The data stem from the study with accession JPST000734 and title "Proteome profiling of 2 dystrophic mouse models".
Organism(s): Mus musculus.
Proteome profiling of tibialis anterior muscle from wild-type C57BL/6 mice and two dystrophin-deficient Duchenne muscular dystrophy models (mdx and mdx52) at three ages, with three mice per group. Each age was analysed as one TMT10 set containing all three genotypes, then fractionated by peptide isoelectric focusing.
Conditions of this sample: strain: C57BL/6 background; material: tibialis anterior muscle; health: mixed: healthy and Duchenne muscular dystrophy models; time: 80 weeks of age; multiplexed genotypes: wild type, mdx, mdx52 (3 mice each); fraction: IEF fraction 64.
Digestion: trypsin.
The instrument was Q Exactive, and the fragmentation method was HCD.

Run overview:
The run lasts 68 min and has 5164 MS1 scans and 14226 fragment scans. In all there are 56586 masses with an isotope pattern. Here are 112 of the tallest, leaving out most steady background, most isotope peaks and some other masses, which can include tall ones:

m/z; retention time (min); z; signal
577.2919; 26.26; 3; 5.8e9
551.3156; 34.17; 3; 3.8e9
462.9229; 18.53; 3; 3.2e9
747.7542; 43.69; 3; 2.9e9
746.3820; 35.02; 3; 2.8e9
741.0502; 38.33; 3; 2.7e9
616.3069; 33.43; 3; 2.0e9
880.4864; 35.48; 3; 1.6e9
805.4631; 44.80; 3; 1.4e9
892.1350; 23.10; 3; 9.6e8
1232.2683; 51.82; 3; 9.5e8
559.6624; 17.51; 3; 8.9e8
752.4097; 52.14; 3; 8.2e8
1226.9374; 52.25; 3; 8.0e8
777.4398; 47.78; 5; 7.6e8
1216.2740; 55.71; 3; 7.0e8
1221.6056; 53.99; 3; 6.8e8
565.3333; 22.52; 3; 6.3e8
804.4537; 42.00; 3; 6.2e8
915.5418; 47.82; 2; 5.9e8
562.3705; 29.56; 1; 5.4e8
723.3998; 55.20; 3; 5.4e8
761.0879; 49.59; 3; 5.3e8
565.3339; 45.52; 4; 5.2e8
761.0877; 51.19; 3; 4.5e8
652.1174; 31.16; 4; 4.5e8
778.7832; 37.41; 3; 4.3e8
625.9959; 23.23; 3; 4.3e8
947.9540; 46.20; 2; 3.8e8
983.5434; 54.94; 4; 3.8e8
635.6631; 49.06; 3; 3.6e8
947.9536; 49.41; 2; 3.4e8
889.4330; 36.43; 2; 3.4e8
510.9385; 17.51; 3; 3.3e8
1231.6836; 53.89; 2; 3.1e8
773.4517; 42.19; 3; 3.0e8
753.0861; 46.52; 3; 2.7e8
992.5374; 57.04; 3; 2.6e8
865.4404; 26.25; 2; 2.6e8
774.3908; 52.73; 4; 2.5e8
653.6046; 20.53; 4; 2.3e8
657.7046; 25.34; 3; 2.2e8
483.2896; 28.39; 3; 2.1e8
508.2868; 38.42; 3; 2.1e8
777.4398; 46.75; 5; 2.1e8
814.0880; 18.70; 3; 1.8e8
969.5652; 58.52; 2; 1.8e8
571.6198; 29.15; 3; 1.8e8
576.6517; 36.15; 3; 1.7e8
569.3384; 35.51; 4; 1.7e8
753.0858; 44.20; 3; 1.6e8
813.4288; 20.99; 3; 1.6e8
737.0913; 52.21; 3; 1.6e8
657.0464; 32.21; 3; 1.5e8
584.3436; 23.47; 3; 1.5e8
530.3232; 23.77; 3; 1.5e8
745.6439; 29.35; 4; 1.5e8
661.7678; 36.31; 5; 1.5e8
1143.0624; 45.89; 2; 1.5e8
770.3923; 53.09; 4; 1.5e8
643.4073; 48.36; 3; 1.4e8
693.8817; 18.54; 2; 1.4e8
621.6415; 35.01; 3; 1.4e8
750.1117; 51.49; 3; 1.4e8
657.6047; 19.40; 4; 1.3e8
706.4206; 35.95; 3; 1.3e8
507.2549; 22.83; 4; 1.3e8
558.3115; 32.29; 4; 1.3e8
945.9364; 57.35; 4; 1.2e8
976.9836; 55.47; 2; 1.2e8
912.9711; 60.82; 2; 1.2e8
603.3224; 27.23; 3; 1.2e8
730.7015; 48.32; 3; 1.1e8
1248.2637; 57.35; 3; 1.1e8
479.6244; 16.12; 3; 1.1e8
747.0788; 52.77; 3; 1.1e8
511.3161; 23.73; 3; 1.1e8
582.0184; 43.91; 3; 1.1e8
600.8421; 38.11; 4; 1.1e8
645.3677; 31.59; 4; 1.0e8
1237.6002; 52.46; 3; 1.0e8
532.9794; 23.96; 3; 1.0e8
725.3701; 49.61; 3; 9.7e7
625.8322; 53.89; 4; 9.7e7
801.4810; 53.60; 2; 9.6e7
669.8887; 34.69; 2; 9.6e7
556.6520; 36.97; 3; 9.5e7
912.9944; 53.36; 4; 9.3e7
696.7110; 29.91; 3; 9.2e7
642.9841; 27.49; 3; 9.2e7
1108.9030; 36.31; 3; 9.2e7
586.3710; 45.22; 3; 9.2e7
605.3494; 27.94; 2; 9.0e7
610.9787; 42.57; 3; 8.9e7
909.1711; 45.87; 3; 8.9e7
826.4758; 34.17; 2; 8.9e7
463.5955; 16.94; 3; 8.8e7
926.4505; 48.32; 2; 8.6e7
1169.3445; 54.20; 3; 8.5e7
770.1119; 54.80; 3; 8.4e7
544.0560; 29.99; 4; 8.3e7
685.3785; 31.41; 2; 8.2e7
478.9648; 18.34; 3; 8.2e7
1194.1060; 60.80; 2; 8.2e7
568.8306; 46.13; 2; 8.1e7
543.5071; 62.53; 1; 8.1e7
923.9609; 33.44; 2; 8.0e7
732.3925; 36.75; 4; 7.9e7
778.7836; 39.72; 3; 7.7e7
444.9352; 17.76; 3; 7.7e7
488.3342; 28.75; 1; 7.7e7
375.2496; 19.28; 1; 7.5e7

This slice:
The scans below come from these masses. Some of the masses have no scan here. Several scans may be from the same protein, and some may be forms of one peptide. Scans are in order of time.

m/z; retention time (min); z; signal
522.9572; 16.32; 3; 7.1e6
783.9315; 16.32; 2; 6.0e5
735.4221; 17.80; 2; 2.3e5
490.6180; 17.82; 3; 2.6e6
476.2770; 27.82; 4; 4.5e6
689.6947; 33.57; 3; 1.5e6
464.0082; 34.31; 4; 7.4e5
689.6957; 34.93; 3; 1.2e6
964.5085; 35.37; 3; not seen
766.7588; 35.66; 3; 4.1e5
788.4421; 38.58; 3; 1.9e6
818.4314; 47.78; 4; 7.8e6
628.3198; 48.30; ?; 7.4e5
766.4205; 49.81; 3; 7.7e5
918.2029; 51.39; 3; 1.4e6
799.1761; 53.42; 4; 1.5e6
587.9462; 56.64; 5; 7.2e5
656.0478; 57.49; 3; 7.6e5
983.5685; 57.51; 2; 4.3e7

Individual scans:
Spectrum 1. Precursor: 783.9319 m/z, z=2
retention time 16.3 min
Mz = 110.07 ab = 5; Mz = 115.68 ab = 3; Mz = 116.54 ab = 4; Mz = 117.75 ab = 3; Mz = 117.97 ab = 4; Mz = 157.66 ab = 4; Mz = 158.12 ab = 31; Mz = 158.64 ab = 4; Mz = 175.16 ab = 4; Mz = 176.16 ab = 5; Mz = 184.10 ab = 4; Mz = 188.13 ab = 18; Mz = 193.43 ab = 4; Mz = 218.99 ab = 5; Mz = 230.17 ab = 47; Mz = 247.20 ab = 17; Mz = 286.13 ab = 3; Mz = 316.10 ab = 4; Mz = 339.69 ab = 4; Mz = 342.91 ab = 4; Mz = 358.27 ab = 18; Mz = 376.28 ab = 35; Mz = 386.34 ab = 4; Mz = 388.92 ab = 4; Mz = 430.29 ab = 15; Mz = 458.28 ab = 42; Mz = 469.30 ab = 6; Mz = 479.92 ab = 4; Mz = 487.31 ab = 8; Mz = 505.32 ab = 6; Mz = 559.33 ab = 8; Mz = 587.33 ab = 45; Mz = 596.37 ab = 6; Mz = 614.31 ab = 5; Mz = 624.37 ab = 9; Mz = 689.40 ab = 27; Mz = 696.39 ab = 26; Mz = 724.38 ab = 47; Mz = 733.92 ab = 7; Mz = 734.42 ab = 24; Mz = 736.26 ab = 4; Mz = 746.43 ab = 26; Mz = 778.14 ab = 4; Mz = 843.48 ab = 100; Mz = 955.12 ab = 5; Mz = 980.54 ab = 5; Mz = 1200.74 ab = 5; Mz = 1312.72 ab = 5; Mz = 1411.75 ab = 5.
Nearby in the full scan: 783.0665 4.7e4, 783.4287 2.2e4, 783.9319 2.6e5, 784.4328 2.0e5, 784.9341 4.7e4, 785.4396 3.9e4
Hits:
#1 [+229.1629]-K[+100.0160]EHPGPSEK[+229.1629], 90%
Protein: Triadin (Trdn, E9Q9K5)
Explained peaks: y1 = 376.28 | y2 = 505.32 | y4 = 689.40 | y5 = 746.43 | y6 = 843.48 | y7 = 980.54 | b1 = 458.28 | b2 = 587.33 | b3 = 724.38 | y1-H2O = 358.27 | y2-H2O = 487.31 | a1 = 430.29 | a2 = 559.33 | a3 = 696.39 | Imm-H = 110.07 | whole tag = 230.17

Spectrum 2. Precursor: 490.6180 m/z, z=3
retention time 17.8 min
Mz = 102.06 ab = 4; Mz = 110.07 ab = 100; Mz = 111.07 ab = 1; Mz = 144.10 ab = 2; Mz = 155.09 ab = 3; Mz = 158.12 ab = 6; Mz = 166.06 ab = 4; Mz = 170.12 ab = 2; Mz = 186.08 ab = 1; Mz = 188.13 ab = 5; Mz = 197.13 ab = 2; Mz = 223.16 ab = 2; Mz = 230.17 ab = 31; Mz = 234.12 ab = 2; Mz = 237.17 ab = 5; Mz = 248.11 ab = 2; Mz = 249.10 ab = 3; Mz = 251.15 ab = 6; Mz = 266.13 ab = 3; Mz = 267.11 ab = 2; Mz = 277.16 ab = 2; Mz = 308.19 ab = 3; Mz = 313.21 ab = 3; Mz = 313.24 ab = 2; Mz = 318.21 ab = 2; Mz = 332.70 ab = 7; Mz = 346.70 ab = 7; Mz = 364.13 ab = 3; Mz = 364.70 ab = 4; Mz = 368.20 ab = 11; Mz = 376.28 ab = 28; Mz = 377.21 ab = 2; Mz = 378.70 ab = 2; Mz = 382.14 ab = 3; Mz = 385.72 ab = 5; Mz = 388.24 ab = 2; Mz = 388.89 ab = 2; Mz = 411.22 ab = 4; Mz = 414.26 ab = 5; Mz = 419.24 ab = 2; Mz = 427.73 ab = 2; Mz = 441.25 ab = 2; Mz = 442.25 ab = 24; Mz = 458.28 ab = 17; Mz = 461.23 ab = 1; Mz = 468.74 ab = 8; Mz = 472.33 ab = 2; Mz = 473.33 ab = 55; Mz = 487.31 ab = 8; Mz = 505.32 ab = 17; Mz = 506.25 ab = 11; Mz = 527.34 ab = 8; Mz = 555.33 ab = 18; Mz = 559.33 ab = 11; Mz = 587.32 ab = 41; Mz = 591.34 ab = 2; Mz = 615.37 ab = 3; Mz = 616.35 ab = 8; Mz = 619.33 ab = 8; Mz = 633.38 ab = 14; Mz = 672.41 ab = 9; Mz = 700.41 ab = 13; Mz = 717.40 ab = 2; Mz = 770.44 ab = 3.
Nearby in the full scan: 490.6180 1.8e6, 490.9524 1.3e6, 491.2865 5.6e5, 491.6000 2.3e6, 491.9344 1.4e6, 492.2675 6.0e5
Hits:
#1 [+229.1629]-K[+100.0160]EIHQEK[+229.1629], 90%
Protein: Triadin (Trdn, E9Q9K5)
Explained peaks: y1 = 376.28 | y2 = 505.32 | y3 = 633.38 | y4 = 770.44 | y4(2+) = 385.72 | b1 = 458.28 | b2 = 587.32 | b3 = 700.41 | b4(2+) = 419.24 | y2-H2O = 487.31 | y3-H2O = 615.37 | y3-NH3 = 616.35 | y3-H2O(2+) = 308.19 | y4-NH3(2+) = 377.21 | a2 = 559.33 | a3 = 672.41 | int(IH-CO) = 223.16 | int(IH) = 251.15 | int(HQ) = 266.13 | Imm-E = 102.06 | Imm-H = 110.07 | whole tag = 230.17

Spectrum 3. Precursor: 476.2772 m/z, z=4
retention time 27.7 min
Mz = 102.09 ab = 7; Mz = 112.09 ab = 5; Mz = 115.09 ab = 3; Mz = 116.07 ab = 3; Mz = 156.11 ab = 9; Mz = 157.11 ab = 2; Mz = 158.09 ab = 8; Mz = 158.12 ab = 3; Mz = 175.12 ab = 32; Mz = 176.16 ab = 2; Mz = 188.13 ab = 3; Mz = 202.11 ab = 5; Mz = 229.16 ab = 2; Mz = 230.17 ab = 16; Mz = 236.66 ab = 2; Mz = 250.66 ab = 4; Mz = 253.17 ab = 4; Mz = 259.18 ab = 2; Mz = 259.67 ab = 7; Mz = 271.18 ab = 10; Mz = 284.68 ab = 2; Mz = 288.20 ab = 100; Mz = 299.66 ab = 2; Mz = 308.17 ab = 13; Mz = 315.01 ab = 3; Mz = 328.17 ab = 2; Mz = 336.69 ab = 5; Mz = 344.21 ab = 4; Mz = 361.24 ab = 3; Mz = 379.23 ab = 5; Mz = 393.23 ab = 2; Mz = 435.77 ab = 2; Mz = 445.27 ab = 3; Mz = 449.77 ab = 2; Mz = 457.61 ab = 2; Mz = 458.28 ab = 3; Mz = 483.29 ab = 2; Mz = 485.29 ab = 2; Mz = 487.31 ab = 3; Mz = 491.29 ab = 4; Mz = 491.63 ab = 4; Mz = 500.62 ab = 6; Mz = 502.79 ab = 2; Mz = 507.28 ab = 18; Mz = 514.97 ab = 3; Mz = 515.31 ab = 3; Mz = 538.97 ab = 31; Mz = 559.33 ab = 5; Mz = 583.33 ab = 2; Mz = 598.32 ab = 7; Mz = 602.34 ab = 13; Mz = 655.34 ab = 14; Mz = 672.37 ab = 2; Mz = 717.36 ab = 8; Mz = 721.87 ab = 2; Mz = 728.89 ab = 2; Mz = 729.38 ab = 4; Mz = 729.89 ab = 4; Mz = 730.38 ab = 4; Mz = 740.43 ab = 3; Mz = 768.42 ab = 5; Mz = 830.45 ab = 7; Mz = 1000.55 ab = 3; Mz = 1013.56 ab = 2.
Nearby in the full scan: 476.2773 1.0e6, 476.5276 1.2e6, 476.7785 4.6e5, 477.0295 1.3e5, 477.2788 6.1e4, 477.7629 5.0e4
Hits: no confident match

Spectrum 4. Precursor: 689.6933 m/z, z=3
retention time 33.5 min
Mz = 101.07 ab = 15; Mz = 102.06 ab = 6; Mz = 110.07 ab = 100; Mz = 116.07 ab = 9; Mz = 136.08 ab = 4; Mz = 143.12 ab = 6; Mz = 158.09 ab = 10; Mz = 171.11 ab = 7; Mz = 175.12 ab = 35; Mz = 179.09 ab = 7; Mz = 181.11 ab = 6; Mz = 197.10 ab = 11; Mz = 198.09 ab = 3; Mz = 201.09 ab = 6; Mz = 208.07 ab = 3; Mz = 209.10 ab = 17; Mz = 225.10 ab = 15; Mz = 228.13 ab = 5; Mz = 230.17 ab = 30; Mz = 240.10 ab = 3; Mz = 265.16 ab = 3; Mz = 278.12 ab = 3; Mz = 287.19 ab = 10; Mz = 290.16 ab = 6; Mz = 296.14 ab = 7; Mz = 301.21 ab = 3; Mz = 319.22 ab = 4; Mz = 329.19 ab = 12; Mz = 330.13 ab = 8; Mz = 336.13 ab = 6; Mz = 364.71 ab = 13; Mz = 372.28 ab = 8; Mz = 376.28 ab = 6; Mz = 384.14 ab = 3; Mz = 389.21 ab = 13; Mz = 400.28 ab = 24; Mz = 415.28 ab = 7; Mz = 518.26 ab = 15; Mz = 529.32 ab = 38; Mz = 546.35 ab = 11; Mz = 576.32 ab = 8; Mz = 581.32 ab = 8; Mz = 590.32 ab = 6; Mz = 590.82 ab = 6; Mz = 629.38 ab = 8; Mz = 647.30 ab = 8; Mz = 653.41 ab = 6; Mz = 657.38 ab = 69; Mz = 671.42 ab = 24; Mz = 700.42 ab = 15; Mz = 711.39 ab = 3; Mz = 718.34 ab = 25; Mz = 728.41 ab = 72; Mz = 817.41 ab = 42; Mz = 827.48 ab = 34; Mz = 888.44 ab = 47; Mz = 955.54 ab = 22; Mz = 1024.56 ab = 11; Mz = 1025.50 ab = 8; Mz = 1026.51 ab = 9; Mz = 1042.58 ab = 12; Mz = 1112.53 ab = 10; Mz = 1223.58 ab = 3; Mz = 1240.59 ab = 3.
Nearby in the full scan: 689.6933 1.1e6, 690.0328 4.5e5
Hits:
#1 [+229.1629]-GIEQAVQSHAVAEEE[+14.0157]AR, 85%
Protein: MICOS complex subunit Mic60 (Immt, Q8CAQ8)
Explained peaks: y1 = 175.12 | y3 = 389.21 | y4 = 518.26 | y5 = 647.30 | y6 = 718.34 | y7 = 817.41 | y8 = 888.44 | y9 = 1025.50 | y10 = 1112.53 | y11 = 1240.59 | b1 = 287.19 | b2 = 400.28 | b3 = 529.32 | b4 = 657.38 | b5 = 728.41 | b6 = 827.48 | b7 = 955.54 | b8 = 1042.58 | b9(2+) = 590.32 | y1-NH3 = 158.09 | b5-NH3 = 711.39 | b8-H2O = 1024.56 | b9-H2O(2+) = 581.32 | a2 = 372.28 | a4 = 629.38 | a5 = 700.42 | int(AV-CO) = 143.12 | int(AV) = 171.11 | int(HA-CO) = 181.11 | int(SH-CO) = 197.10 | int(AE) = 201.09 | int(HA) = 209.10 | int(SH) = 225.10 | int(VQ) = 228.13 | int(SHA-H2O) = 278.12 | int(SHA) = 296.14 | int(AEE) = 330.13 | Imm-Q = 101.07 | Imm-E = 102.06 | Imm-H = 110.07 | whole tag = 230.17 | b9(2+) iso1 = 590.82 | y9 iso1 = 1026.51

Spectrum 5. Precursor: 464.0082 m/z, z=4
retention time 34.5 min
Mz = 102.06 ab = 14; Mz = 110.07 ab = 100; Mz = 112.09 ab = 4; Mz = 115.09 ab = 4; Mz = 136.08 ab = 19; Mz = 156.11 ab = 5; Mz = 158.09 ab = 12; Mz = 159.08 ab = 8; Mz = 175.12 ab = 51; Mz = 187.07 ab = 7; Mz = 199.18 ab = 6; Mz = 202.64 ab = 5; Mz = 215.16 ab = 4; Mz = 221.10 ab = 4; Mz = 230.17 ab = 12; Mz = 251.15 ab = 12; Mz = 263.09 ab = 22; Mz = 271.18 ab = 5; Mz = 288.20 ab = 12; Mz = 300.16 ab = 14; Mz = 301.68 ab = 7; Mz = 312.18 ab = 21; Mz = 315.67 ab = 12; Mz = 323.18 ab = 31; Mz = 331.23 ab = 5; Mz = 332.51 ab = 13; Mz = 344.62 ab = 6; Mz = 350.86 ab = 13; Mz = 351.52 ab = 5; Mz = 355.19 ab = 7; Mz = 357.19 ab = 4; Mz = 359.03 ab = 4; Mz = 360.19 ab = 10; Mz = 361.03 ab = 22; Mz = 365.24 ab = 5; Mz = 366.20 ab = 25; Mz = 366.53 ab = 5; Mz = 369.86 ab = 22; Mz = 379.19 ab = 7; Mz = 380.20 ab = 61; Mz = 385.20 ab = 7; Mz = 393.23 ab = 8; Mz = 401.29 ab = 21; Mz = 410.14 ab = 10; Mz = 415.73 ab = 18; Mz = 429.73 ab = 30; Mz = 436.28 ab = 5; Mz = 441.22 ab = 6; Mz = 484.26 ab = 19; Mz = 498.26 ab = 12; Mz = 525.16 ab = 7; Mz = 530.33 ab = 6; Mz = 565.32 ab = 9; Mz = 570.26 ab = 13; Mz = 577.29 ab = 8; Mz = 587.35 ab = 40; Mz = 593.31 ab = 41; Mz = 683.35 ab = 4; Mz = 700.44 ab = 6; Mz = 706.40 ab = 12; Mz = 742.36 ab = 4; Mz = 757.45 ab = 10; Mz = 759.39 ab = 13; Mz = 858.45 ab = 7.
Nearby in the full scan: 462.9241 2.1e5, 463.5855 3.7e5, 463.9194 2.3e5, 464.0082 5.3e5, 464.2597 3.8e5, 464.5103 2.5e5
Hits:
#1 [+229.1629]-RDEEVHTGLGELLR, 99%
Protein: Serpin H1 (Serpinh1, P19324)
Explained peaks: y1 = 175.12 | y2 = 288.20 | y3 = 401.29 | y4 = 530.33 | y5 = 587.35 | y6 = 700.44 | y7 = 757.45 | b2(2+) = 251.15 | b3(2+) = 315.67 | b4 = 759.39 | b4(2+) = 380.20 | b5 = 858.45 | b5(2+) = 429.73 | b6(2+) = 498.26 | b6(3+) = 332.51 | b8(2+) = 577.29 | b8(3+) = 385.20 | y1-NH3 = 158.09 | y2-NH3 = 271.18 | b4-NH3 = 742.36 | int(TG) = 159.08 | int(GE) = 187.07 | int(LGE) = 300.16 | Imm-E = 102.06 | Imm-H = 110.07 | Imm-R-NH3 = 112.09 | whole tag = 230.17

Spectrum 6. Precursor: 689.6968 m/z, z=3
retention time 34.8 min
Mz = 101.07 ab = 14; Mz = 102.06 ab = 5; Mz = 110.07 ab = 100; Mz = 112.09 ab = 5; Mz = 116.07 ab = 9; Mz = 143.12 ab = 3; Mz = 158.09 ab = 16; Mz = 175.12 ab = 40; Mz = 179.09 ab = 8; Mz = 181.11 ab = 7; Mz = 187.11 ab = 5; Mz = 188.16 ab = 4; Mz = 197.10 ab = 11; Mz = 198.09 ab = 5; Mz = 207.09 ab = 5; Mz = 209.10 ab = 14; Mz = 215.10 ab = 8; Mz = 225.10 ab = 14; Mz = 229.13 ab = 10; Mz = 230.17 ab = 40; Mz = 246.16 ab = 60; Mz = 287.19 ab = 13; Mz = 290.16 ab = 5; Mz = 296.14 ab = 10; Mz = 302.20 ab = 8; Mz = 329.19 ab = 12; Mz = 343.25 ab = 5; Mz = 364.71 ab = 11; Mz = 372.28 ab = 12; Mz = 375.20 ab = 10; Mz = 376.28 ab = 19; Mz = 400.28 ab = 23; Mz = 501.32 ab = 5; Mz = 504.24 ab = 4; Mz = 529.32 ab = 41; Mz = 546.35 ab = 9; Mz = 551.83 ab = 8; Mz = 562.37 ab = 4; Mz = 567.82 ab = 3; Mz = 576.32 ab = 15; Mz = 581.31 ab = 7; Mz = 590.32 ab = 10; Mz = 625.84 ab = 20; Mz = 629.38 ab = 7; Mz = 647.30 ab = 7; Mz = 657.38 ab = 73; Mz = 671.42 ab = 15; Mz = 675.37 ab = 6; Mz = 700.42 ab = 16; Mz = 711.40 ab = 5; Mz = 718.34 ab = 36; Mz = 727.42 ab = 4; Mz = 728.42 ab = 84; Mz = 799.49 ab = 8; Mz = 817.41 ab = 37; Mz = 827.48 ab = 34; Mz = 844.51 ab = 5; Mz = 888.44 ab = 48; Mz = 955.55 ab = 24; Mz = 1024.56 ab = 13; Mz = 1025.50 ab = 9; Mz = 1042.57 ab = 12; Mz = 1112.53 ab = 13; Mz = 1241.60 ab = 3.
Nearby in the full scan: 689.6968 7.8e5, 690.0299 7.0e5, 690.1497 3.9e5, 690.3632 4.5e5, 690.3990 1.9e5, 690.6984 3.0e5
The same precursor as scan 4. A modification may sit on another residue here, which would move the fragments between the two sites. Recurring here: scan 4's b9(2+), y1, y5, y6, y7, y8, y9 and y10.
Hits:
#1 [+229.1629]-GIEQAVQSHAVAE[+14.0157]EEAR, 85%
Protein: MICOS complex subunit Mic60 (Immt, Q8CAQ8)
Explained peaks: y1 = 175.12 | y2 = 246.16 | y3 = 375.20 | y4 = 504.24 | y5 = 647.30 | y6 = 718.34 | y7 = 817.41 | y8 = 888.44 | y9 = 1025.50 | y10 = 1112.53 | b1 = 287.19 | b2 = 400.28 | b3 = 529.32 | b4 = 657.38 | b5 = 728.42 | b6 = 827.48 | b7 = 955.55 | b8 = 1042.57 | b9(2+) = 590.32 | b10(2+) = 625.84 | b11(2+) = 675.37 | y1-NH3 = 158.09 | y2-NH3 = 229.13 | b5-NH3 = 711.40 | b8-H2O = 1024.56 | b9-H2O(2+) = 581.31 | a2 = 372.28 | a3 = 501.32 | a4 = 629.38 | a5 = 700.42 | a6 = 799.49 | int(HA-CO) = 181.11 | int(AE[+14.0157]-CO) = 187.11 | int(SH-CO) = 197.10 | int(SH-H2O) = 207.09 | int(HA) = 209.10 | int(AE[+14.0157]) = 215.10 | int(SH) = 225.10 | int(SHA) = 296.14 | Imm-Q = 101.07 | Imm-E = 102.06 | Imm-H = 110.07 | Imm-R-NH3 = 112.09 | whole tag = 230.17

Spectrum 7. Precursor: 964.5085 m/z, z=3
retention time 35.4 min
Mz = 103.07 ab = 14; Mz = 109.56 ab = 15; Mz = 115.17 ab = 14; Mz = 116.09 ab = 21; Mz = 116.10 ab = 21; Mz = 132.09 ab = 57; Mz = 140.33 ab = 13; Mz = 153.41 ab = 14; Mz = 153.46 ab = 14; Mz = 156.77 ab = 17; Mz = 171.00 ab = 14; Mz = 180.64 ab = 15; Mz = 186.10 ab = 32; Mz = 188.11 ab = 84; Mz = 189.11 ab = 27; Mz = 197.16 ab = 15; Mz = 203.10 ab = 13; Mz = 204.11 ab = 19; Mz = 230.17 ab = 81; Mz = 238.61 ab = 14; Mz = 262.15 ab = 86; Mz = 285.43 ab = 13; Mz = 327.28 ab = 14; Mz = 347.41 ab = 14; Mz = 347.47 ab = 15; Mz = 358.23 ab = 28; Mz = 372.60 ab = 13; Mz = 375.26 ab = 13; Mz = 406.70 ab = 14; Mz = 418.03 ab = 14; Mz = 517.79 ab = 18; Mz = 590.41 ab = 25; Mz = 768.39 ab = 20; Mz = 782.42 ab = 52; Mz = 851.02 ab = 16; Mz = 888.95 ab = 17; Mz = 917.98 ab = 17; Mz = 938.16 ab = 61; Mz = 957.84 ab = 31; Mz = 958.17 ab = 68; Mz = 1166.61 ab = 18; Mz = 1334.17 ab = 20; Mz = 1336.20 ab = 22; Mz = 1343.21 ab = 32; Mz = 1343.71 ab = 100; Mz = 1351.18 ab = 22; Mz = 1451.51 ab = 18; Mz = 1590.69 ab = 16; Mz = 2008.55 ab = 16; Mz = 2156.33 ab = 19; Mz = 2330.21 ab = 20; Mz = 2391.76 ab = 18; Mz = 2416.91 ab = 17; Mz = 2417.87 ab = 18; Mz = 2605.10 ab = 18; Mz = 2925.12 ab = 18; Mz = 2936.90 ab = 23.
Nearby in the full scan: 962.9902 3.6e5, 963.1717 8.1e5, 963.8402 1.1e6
Hits: unassigned

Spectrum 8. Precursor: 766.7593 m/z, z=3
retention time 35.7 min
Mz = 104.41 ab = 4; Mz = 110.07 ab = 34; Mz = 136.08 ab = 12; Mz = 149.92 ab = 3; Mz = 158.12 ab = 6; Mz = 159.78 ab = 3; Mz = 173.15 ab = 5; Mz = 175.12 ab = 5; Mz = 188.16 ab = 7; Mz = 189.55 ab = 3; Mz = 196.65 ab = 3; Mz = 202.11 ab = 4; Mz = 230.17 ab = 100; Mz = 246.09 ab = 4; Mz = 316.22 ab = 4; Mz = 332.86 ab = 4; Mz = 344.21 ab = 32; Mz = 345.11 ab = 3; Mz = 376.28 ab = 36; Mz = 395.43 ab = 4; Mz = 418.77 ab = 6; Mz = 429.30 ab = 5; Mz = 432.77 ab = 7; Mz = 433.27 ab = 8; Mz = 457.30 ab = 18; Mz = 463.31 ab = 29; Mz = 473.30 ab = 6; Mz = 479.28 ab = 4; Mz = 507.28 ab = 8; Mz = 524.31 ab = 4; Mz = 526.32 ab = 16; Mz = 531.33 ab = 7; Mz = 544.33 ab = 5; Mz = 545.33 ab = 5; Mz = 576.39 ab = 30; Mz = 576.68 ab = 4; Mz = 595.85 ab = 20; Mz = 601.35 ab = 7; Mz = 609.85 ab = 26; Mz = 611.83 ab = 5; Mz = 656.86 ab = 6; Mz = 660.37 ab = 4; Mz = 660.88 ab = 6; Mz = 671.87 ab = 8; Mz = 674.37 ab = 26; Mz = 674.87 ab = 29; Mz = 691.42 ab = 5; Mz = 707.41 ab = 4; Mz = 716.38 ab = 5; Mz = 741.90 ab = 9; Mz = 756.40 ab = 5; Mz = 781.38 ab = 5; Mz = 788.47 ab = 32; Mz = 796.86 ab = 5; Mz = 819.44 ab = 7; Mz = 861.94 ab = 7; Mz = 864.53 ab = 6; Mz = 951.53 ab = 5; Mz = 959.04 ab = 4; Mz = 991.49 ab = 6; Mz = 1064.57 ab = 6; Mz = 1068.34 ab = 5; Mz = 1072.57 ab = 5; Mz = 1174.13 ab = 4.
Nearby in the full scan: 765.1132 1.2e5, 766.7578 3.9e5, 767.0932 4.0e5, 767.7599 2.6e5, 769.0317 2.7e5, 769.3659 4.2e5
Hits:
#1 [+229.1629]-NYK[+229.1629]PQEEYPDLSK[+229.1629], 99%
Protein: Creatine kinase M-type (Ckm, P07310)
Explained peaks: y1 = 376.28 | y2 = 463.31 | y3 = 576.39 | y4 = 691.42 | y5 = 788.47 | y6 = 951.53 | b1 = 344.21 | b2 = 507.28 | b3 = 864.53 | b3(2+) = 432.77 | b5(2+) = 545.33 | b6(2+) = 609.85 | b7(2+) = 674.37 | b10(2+) = 861.94 | a1 = 316.22 | a2 = 479.28 | Imm-Y = 136.08 | whole tag = 230.17 | b7(2+) iso1 = 674.87

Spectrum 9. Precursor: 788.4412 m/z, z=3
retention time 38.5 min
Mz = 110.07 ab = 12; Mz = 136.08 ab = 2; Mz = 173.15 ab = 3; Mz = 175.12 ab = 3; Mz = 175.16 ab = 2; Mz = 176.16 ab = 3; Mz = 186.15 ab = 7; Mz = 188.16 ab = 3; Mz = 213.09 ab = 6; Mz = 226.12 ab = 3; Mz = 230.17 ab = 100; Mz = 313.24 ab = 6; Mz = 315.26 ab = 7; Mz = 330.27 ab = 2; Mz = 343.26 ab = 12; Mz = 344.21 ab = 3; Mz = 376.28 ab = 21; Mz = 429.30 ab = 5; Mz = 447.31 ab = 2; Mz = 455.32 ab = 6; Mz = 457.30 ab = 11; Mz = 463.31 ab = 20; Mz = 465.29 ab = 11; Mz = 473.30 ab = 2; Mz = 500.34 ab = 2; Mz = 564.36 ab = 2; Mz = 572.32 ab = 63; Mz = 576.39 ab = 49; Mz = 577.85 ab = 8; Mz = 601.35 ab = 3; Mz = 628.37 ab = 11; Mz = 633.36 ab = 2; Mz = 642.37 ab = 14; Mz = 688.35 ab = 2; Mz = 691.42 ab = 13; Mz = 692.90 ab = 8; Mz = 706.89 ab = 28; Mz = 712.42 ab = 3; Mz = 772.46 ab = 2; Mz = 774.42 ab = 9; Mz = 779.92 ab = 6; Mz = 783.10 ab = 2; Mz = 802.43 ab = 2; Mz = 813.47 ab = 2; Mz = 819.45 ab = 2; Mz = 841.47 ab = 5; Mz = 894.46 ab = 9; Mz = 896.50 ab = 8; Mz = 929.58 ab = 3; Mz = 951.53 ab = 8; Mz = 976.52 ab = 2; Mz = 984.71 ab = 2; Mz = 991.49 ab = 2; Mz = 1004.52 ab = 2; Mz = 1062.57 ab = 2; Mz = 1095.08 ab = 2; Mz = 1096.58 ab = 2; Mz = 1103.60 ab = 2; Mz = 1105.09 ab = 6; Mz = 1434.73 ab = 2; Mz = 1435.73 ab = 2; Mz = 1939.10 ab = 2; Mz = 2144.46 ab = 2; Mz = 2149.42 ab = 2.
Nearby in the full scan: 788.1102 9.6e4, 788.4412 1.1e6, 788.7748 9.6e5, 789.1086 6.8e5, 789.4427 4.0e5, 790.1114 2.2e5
Hits:
#1 [+229.1629]-LNDK[+229.1629]PQEEYPDLSK[+229.1629], 75%
Explained peaks: y1 = 376.28 | y2 = 463.31 | y3 = 576.39 | y4 = 691.42 | y6 = 951.53 | y10 = 1434.73 | y11(2+) = 896.50 | b1 = 343.26 | b2 = 457.30 | b3 = 572.32 | b4 = 929.58 | b4(2+) = 465.29 | b6(2+) = 577.85 | b7(2+) = 642.37 | b8(2+) = 706.89 | b11(2+) = 894.46 | y7-H2O = 1062.57 | a1 = 315.26 | a2 = 429.30 | int(PD) = 213.09 | int(PQ) = 226.12 | int(K[+229.1629]P) = 455.32 | int(DK[+229.1629]) = 473.30 | int(K[+229.1629]PQE) = 712.42 | Imm-Y = 136.08 | whole tag = 230.17 | y10 iso1 = 1435.73

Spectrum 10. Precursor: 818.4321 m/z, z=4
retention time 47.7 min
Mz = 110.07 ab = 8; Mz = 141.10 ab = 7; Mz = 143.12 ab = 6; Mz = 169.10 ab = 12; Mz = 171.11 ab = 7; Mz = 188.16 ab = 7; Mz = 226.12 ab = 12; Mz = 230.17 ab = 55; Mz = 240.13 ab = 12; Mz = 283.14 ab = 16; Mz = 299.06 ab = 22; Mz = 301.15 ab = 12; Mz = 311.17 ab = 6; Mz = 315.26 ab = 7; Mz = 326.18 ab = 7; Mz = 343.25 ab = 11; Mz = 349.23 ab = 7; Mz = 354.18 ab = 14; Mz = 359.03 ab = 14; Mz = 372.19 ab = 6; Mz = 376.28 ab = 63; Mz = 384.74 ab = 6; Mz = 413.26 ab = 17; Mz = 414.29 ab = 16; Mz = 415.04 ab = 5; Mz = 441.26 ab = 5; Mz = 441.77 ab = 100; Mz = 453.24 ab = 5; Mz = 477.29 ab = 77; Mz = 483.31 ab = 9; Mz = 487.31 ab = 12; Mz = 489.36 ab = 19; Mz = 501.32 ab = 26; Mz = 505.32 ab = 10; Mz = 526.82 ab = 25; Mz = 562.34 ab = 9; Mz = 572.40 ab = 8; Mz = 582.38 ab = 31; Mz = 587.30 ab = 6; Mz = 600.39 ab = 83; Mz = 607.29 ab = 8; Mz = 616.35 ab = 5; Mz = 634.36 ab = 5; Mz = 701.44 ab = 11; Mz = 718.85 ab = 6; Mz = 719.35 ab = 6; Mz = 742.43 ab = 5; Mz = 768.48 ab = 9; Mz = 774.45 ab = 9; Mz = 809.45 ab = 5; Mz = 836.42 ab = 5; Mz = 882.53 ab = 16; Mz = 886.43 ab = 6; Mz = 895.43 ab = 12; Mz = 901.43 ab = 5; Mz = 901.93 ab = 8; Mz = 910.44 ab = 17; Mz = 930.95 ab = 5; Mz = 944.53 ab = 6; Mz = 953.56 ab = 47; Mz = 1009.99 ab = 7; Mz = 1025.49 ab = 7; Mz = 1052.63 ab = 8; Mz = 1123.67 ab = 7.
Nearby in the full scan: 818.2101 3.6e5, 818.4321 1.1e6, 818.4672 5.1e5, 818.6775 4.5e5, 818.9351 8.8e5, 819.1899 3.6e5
Hits: not identified

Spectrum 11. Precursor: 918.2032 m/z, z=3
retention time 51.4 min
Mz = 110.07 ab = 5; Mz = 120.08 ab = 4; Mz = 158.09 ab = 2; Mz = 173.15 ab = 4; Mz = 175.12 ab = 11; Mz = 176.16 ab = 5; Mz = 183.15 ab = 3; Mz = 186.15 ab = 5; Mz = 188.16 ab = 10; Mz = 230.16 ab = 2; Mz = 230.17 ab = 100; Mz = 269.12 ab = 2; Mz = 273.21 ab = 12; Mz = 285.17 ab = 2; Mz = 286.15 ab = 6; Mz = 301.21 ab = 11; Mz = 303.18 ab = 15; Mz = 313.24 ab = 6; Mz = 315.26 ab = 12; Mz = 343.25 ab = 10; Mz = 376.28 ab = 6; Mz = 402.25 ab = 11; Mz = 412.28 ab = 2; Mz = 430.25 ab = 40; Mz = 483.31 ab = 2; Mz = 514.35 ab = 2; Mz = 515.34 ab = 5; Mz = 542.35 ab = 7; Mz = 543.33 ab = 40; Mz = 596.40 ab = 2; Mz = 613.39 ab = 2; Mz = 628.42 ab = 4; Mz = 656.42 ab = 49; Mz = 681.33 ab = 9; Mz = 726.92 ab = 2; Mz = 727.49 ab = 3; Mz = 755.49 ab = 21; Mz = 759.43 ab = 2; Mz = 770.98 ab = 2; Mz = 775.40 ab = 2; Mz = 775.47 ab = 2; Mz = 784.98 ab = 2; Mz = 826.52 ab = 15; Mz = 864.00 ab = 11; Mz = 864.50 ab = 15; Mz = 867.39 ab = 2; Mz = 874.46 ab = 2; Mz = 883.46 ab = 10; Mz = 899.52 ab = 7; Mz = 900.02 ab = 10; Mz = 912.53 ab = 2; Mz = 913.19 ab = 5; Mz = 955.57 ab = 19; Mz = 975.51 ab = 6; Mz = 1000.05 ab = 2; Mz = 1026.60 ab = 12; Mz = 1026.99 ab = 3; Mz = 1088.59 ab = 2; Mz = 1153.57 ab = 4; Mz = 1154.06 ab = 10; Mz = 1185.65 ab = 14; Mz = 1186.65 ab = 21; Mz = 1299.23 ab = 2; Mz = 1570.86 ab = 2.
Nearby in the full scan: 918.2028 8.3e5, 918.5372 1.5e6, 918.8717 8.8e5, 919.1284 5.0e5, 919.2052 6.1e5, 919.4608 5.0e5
Hits:
#1 [+229.1629]-AELLVAEAPSK[+229.1629]PITVTVE[+14.0157]EQR, 45%
#2 [+229.1629]-AELLVAEAPSK[+229.1629]PITVTVEE[+14.0157]QR, 45%
Positional isomers that this scan does not fully resolve.
Protein: a variant or close relative of Basement membrane-specific heparan sulfate proteoglycan core protein (Hspg2, Q05793)
Explained peaks for the leading candidate: y1 = 175.12 | y2 = 303.18 | y6 = 775.40 | y7 = 874.46 | y8 = 975.51 | y9 = 1088.59 | y10 = 1185.65 | y13(2+) = 864.00 | y14(2+) = 899.52 | b1 = 301.21 | b2 = 430.25 | b3 = 543.33 | b4 = 656.42 | b5 = 755.49 | b6 = 826.52 | b7 = 955.57 | b8 = 1026.60 | y1-NH3 = 158.09 | y2-H2O = 285.17 | y2-NH3 = 286.15 | b11-H2O(2+) = 775.47 | a1 = 273.21 | a2 = 402.25 | a3 = 515.34 | a4 = 628.42 | a5 = 727.49 | prec-NH3(3+) = 912.53 | int(PSK[+229.1629]) = 542.35 | int(APSK[+229.1629]) = 613.39 | whole tag = 230.17 | y13(2+) iso1 = 864.50 | y14(2+) iso1 = 900.02 | y10 iso1 = 1186.65

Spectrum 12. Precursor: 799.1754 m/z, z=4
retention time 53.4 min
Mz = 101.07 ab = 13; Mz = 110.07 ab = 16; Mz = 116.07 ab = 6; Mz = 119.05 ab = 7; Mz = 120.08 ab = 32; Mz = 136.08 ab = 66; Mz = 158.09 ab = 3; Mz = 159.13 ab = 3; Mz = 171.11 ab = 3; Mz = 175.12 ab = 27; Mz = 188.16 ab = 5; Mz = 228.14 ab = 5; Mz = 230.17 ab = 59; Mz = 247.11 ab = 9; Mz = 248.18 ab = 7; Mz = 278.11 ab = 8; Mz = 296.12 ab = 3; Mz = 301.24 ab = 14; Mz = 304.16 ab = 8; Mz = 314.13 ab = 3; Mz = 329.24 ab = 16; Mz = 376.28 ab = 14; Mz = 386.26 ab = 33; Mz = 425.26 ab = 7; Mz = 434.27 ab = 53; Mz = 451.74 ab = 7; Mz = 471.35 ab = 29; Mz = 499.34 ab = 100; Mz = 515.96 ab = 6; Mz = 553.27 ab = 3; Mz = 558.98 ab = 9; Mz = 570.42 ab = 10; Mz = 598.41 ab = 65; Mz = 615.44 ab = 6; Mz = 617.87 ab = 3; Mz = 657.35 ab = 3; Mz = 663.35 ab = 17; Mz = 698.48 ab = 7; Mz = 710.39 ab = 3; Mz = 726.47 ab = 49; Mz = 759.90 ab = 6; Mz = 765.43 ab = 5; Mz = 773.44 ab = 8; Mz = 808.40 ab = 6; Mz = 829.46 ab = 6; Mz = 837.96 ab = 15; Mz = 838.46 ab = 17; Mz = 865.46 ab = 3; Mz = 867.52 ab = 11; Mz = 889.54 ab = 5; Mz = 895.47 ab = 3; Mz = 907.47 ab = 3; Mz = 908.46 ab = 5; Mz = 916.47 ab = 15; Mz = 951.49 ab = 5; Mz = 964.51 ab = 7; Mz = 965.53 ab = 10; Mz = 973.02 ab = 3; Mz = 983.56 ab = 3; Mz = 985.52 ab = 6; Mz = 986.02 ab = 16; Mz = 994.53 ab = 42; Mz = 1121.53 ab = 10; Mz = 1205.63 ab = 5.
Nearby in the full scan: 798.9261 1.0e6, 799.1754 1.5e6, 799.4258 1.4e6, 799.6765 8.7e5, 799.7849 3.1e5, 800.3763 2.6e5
Hits:
#1 [+229.1629]-VGLVQYNSDPTDEFFLRDFSTK[+229.1629]R via the M+1 peak, 99%
Protein: Collagen alpha-3(VI) chain (Col6a3, E9PWQ3)
Explained peaks: y1 = 175.12 | y5 = 867.52 | y5(2+) = 434.27 | y10(2+) = 773.44 | y10(3+) = 515.96 | y11(2+) = 837.96 | y11(3+) = 558.98 | y12(2+) = 895.47 | y14(2+) = 994.53 | y14(3+) = 663.35 | b1 = 329.24 | b2 = 386.26 | b3 = 499.34 | b4 = 598.41 | b5 = 726.47 | b6 = 889.54 | b9 = 1205.63 | y1-NH3 = 158.09 | y5-H2O(2+) = 425.26 | y6-NH3 = 965.53 | y8-NH3(2+) = 617.87 | y11-NH3(2+) = 829.46 | y14-H2O(2+) = 985.52 | y14-NH3(2+) = 986.02 | a1 = 301.24 | a3 = 471.35 | a4 = 570.42 | a5 = 698.48 | int(GL) = 171.11 | int(VQ) = 228.14 | int(YN) = 278.11 | int(DPT-H2O) = 296.12 | int(DPT) = 314.13 | Imm-Q = 101.07 | Imm-F = 120.08 | Imm-Y = 136.08 | whole tag = 230.17 | y11(2+) iso1 = 838.46

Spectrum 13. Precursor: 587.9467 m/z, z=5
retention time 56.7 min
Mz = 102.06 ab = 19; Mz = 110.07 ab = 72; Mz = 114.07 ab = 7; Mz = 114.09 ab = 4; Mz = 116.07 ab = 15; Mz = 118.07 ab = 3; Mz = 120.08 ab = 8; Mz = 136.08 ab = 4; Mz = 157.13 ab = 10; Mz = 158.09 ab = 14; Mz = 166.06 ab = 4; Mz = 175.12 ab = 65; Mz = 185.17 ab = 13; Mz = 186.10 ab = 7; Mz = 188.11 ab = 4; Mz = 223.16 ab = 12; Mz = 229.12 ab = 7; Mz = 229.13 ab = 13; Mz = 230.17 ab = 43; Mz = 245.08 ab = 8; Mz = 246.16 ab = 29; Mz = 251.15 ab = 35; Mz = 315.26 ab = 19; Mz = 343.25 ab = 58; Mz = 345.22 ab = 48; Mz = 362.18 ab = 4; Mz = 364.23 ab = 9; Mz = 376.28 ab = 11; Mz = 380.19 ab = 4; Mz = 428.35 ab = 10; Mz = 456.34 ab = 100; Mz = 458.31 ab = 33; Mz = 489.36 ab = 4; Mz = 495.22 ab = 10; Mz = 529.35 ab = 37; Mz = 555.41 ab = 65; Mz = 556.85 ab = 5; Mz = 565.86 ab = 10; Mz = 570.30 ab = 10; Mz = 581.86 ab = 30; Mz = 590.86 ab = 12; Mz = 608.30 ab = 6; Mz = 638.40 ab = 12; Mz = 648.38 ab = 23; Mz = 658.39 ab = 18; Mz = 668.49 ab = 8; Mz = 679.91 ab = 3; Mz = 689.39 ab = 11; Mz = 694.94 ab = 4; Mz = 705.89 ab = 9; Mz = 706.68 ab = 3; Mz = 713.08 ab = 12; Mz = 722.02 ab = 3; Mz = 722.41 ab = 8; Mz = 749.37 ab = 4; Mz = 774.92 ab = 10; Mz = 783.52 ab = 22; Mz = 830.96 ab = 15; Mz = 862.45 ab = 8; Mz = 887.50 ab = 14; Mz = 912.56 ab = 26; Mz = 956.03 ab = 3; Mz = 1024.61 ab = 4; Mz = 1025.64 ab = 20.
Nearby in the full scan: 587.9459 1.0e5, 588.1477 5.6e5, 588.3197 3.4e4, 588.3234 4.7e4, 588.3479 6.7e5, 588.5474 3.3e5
Hits:
#1 [+229.1629]-LIVLDEIHLLHDDRGPVLEALVAR, 99%
Protein: U5 small nuclear ribonucleoprotein 200 kDa helicase (Snrnp200, Q6P4T2)
Explained peaks: y1 = 175.12 | y2 = 246.16 | y3 = 345.22 | y4 = 458.31 | y5 = 529.35 | y6 = 658.39 | y10 = 1024.61 | y11(2+) = 590.86 | y12(2+) = 648.38 | y13(2+) = 705.89 | y15(2+) = 830.96 | y16(2+) = 887.50 | y17(2+) = 956.03 | b1 = 343.25 | b2 = 456.34 | b3 = 555.41 | b4 = 668.49 | b5 = 783.52 | b6 = 912.56 | b7 = 1025.64 | b8(2+) = 581.86 | b9(2+) = 638.40 | b10(2+) = 694.94 | b16(3+) = 689.39 | b17(3+) = 722.41 | y1-NH3 = 158.09 | y2-NH3 = 229.13 | a1 = 315.26 | a2 = 428.35 | int(IH-CO) = 223.16 | int(LD) = 229.12 | int(DE) = 245.08 | int(IH) = 251.15 | int(EIH-H2O) = 362.18 | int(IHL) = 364.23 | int(EIH) = 380.19 | int(DEIH) = 495.22 | Imm-E = 102.06 | Imm-H = 110.07 | whole tag = 230.17

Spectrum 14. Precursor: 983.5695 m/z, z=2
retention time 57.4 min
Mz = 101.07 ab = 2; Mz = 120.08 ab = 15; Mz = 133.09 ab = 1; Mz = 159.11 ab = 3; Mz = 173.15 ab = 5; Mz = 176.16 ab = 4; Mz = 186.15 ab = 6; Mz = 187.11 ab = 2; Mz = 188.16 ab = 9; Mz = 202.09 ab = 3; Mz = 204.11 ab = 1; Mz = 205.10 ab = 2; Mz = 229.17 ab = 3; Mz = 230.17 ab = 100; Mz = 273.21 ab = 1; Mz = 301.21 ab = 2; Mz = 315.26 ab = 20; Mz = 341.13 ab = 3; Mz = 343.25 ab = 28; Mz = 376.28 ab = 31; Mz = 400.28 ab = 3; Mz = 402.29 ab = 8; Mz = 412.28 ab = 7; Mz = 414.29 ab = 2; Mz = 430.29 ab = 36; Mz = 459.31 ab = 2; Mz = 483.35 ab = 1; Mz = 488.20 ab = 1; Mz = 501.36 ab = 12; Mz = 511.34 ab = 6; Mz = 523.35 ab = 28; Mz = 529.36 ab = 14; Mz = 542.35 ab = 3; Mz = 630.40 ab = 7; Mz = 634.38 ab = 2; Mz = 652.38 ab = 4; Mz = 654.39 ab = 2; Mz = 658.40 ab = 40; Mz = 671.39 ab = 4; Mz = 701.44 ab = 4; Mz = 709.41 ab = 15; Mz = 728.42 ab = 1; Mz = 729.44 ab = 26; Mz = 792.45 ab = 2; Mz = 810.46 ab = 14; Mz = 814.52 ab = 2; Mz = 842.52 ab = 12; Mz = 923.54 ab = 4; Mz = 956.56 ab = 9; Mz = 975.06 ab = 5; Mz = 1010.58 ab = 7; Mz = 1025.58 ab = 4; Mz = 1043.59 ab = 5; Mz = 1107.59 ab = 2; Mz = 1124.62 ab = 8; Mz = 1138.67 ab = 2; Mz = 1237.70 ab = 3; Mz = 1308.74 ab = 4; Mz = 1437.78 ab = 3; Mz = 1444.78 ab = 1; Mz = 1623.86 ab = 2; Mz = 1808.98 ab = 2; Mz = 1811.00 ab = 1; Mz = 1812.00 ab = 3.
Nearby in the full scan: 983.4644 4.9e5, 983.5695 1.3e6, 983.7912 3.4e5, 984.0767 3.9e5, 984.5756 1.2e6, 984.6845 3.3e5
Hits:
#1 [+229.1629]-LSVEALNSLTGEFK[+229.1629], 99%
Protein: Creatine kinase M-type (Ckm, P07310)
Explained peaks: y1 = 376.28 | y2 = 523.35 | y3 = 652.38 | y4 = 709.41 | y5 = 810.46 | y6 = 923.54 | y7 = 1010.58 | y8 = 1124.62 | y9 = 1237.70 | y10 = 1308.74 | y11 = 1437.78 | b1 = 343.25 | b2 = 430.29 | b3 = 529.36 | b4 = 658.40 | b5 = 729.44 | b6 = 842.52 | b7 = 956.56 | b8 = 1043.59 | y3-H2O = 634.38 | y5-H2O = 792.45 | y8-NH3 = 1107.59 | b2-H2O = 412.28 | b3-H2O = 511.34 | b8-H2O = 1025.58 | b9-H2O = 1138.67 | a1 = 315.26 | a2 = 402.29 | a3 = 501.36 | a4 = 630.40 | a5 = 701.44 | a6 = 814.52 | prec-NH3(2+) = 975.06 | int(SV-CO) = 159.11 | int(SV) = 187.11 | Imm-F = 120.08 | whole tag = 230.17

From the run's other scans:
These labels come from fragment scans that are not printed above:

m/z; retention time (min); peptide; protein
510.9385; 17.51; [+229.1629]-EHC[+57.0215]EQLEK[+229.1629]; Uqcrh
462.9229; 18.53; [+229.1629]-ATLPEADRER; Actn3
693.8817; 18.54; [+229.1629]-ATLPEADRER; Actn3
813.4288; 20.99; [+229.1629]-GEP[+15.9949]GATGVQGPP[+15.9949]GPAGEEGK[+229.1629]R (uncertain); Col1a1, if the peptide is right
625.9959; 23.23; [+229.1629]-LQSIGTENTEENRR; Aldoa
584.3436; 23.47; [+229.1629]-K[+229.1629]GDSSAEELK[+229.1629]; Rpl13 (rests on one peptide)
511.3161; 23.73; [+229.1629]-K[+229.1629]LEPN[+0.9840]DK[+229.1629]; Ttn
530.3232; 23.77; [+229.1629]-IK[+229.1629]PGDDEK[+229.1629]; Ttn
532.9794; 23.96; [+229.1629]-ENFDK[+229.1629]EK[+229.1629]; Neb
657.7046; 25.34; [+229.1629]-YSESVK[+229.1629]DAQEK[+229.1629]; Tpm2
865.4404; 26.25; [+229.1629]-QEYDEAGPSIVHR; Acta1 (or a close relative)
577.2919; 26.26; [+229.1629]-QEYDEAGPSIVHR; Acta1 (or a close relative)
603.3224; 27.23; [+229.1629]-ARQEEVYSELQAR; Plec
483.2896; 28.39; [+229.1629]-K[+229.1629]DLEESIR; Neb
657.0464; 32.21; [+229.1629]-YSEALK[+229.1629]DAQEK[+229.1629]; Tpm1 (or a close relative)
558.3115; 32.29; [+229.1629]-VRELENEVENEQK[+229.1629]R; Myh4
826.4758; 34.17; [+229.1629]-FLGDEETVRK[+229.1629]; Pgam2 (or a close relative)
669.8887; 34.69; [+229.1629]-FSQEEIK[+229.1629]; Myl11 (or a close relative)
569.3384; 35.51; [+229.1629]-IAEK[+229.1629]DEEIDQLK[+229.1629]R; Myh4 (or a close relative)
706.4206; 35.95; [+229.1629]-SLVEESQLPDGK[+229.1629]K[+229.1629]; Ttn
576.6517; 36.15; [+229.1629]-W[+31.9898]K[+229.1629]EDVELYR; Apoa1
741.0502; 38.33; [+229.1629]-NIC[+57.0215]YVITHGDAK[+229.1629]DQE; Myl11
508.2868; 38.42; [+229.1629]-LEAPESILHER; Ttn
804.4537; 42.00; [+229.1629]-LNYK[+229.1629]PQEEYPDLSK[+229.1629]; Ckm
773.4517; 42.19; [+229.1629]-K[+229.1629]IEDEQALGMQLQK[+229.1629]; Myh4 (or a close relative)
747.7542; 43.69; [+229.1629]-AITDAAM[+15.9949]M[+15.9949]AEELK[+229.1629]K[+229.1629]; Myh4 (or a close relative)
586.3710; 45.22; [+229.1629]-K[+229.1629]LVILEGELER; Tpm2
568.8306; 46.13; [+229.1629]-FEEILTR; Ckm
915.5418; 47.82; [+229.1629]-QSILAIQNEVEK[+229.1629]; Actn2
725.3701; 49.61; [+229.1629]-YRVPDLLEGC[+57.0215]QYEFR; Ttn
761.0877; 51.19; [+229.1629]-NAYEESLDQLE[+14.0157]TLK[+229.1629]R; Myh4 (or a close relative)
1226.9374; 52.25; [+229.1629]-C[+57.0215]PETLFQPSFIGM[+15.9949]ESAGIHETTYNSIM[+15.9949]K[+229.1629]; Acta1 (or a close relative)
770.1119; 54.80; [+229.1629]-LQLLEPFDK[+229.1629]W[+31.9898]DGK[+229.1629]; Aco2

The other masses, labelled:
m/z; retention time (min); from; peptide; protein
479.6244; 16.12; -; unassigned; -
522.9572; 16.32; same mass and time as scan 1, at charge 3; [+229.1629]-K[+100.0160]EHPGPSEK[+229.1629]; Trdn
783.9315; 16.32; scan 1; [+229.1629]-K[+100.0160]EHPGPSEK[+229.1629]; Trdn
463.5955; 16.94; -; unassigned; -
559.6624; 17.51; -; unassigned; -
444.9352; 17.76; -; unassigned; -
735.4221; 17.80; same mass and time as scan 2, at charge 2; [+229.1629]-K[+100.0160]EIHQEK[+229.1629]; Trdn
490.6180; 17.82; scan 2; [+229.1629]-K[+100.0160]EIHQEK[+229.1629]; Trdn
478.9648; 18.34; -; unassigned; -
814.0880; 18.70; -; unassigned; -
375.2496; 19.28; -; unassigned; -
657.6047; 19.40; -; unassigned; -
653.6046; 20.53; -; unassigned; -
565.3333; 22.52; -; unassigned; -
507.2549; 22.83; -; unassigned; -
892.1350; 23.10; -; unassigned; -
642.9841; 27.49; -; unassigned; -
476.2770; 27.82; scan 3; unassigned; -
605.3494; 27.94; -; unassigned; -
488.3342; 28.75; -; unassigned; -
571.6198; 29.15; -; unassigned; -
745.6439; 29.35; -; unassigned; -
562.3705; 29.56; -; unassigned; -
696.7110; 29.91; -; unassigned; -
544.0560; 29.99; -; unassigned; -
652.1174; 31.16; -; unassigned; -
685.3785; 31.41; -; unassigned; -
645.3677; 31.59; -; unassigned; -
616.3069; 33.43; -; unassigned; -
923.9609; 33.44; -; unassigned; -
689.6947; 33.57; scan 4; [+229.1629]-GIEQAVQSHAVAEEE[+14.0157]AR; Immt
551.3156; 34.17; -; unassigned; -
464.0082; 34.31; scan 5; [+229.1629]-RDEEVHTGLGELLR; Serpinh1
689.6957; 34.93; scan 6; [+229.1629]-GIEQAVQSHAVAE[+14.0157]EEAR; Immt
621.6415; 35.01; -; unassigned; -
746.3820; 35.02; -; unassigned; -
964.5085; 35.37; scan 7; unassigned; -
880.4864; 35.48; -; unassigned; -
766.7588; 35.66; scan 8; [+229.1629]-NYK[+229.1629]PQEEYPDLSK[+229.1629]; Ckm
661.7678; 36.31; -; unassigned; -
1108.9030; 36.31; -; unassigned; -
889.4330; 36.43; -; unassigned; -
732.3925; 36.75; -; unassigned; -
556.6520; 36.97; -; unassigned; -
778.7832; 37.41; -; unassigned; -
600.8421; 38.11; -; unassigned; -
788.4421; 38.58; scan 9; [+229.1629]-LNDK[+229.1629]PQEEYPDLSK[+229.1629] (uncertain); -
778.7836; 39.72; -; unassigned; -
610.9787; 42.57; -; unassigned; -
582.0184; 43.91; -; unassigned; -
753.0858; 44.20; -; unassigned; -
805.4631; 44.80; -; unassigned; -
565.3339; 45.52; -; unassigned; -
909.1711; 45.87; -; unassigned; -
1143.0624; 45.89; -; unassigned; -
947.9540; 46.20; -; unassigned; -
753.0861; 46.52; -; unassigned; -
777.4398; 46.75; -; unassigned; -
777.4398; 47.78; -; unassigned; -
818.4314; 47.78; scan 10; unassigned; -
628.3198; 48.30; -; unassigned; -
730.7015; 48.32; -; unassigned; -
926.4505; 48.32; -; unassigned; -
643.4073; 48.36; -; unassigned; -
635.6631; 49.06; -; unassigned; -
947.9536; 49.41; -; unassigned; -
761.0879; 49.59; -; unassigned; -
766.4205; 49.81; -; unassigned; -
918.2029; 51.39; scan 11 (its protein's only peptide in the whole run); [+229.1629]-AELLVAEAPSK[+229.1629]PITVTVE[+14.0157]EQR (site uncertain); a variant or close relative of Hspg2 (rests on one peptide)
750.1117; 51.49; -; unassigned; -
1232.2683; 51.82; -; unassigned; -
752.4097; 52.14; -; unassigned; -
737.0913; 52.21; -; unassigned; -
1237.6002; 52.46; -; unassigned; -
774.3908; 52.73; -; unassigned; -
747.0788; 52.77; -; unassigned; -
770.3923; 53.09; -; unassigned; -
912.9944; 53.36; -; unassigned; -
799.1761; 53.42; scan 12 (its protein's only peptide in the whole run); [+229.1629]-VGLVQYNSDPTDEFFLRDFSTK[+229.1629]R via the M+1 peak; Col6a3 (rests on one peptide)
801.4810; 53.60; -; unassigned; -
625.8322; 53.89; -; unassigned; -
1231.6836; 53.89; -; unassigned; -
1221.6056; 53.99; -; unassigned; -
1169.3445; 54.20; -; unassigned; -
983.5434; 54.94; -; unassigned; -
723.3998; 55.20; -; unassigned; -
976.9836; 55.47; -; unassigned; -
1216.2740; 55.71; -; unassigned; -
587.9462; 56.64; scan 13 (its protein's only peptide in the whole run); [+229.1629]-LIVLDEIHLLHDDRGPVLEALVAR; Snrnp200 (rests on one peptide)
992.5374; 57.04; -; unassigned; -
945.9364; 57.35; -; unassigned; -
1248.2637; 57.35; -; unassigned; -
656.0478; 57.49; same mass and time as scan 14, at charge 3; [+229.1629]-LSVEALNSLTGEFK[+229.1629]; Ckm
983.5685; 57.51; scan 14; [+229.1629]-LSVEALNSLTGEFK[+229.1629]; Ckm
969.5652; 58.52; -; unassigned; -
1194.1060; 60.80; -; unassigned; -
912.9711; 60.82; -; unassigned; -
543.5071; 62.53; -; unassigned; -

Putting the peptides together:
- Scans 1 and 2: 2 peptides of Triadin (Trdn, E9Q9K5). These scans cover residues 142-148 and 406-414 of its 693 residues.
- Scans 8 and 14: 2 peptides of Creatine kinase M-type (Ckm, P07310). These scans cover residues 13-25 and 157-170 of its 381 residues.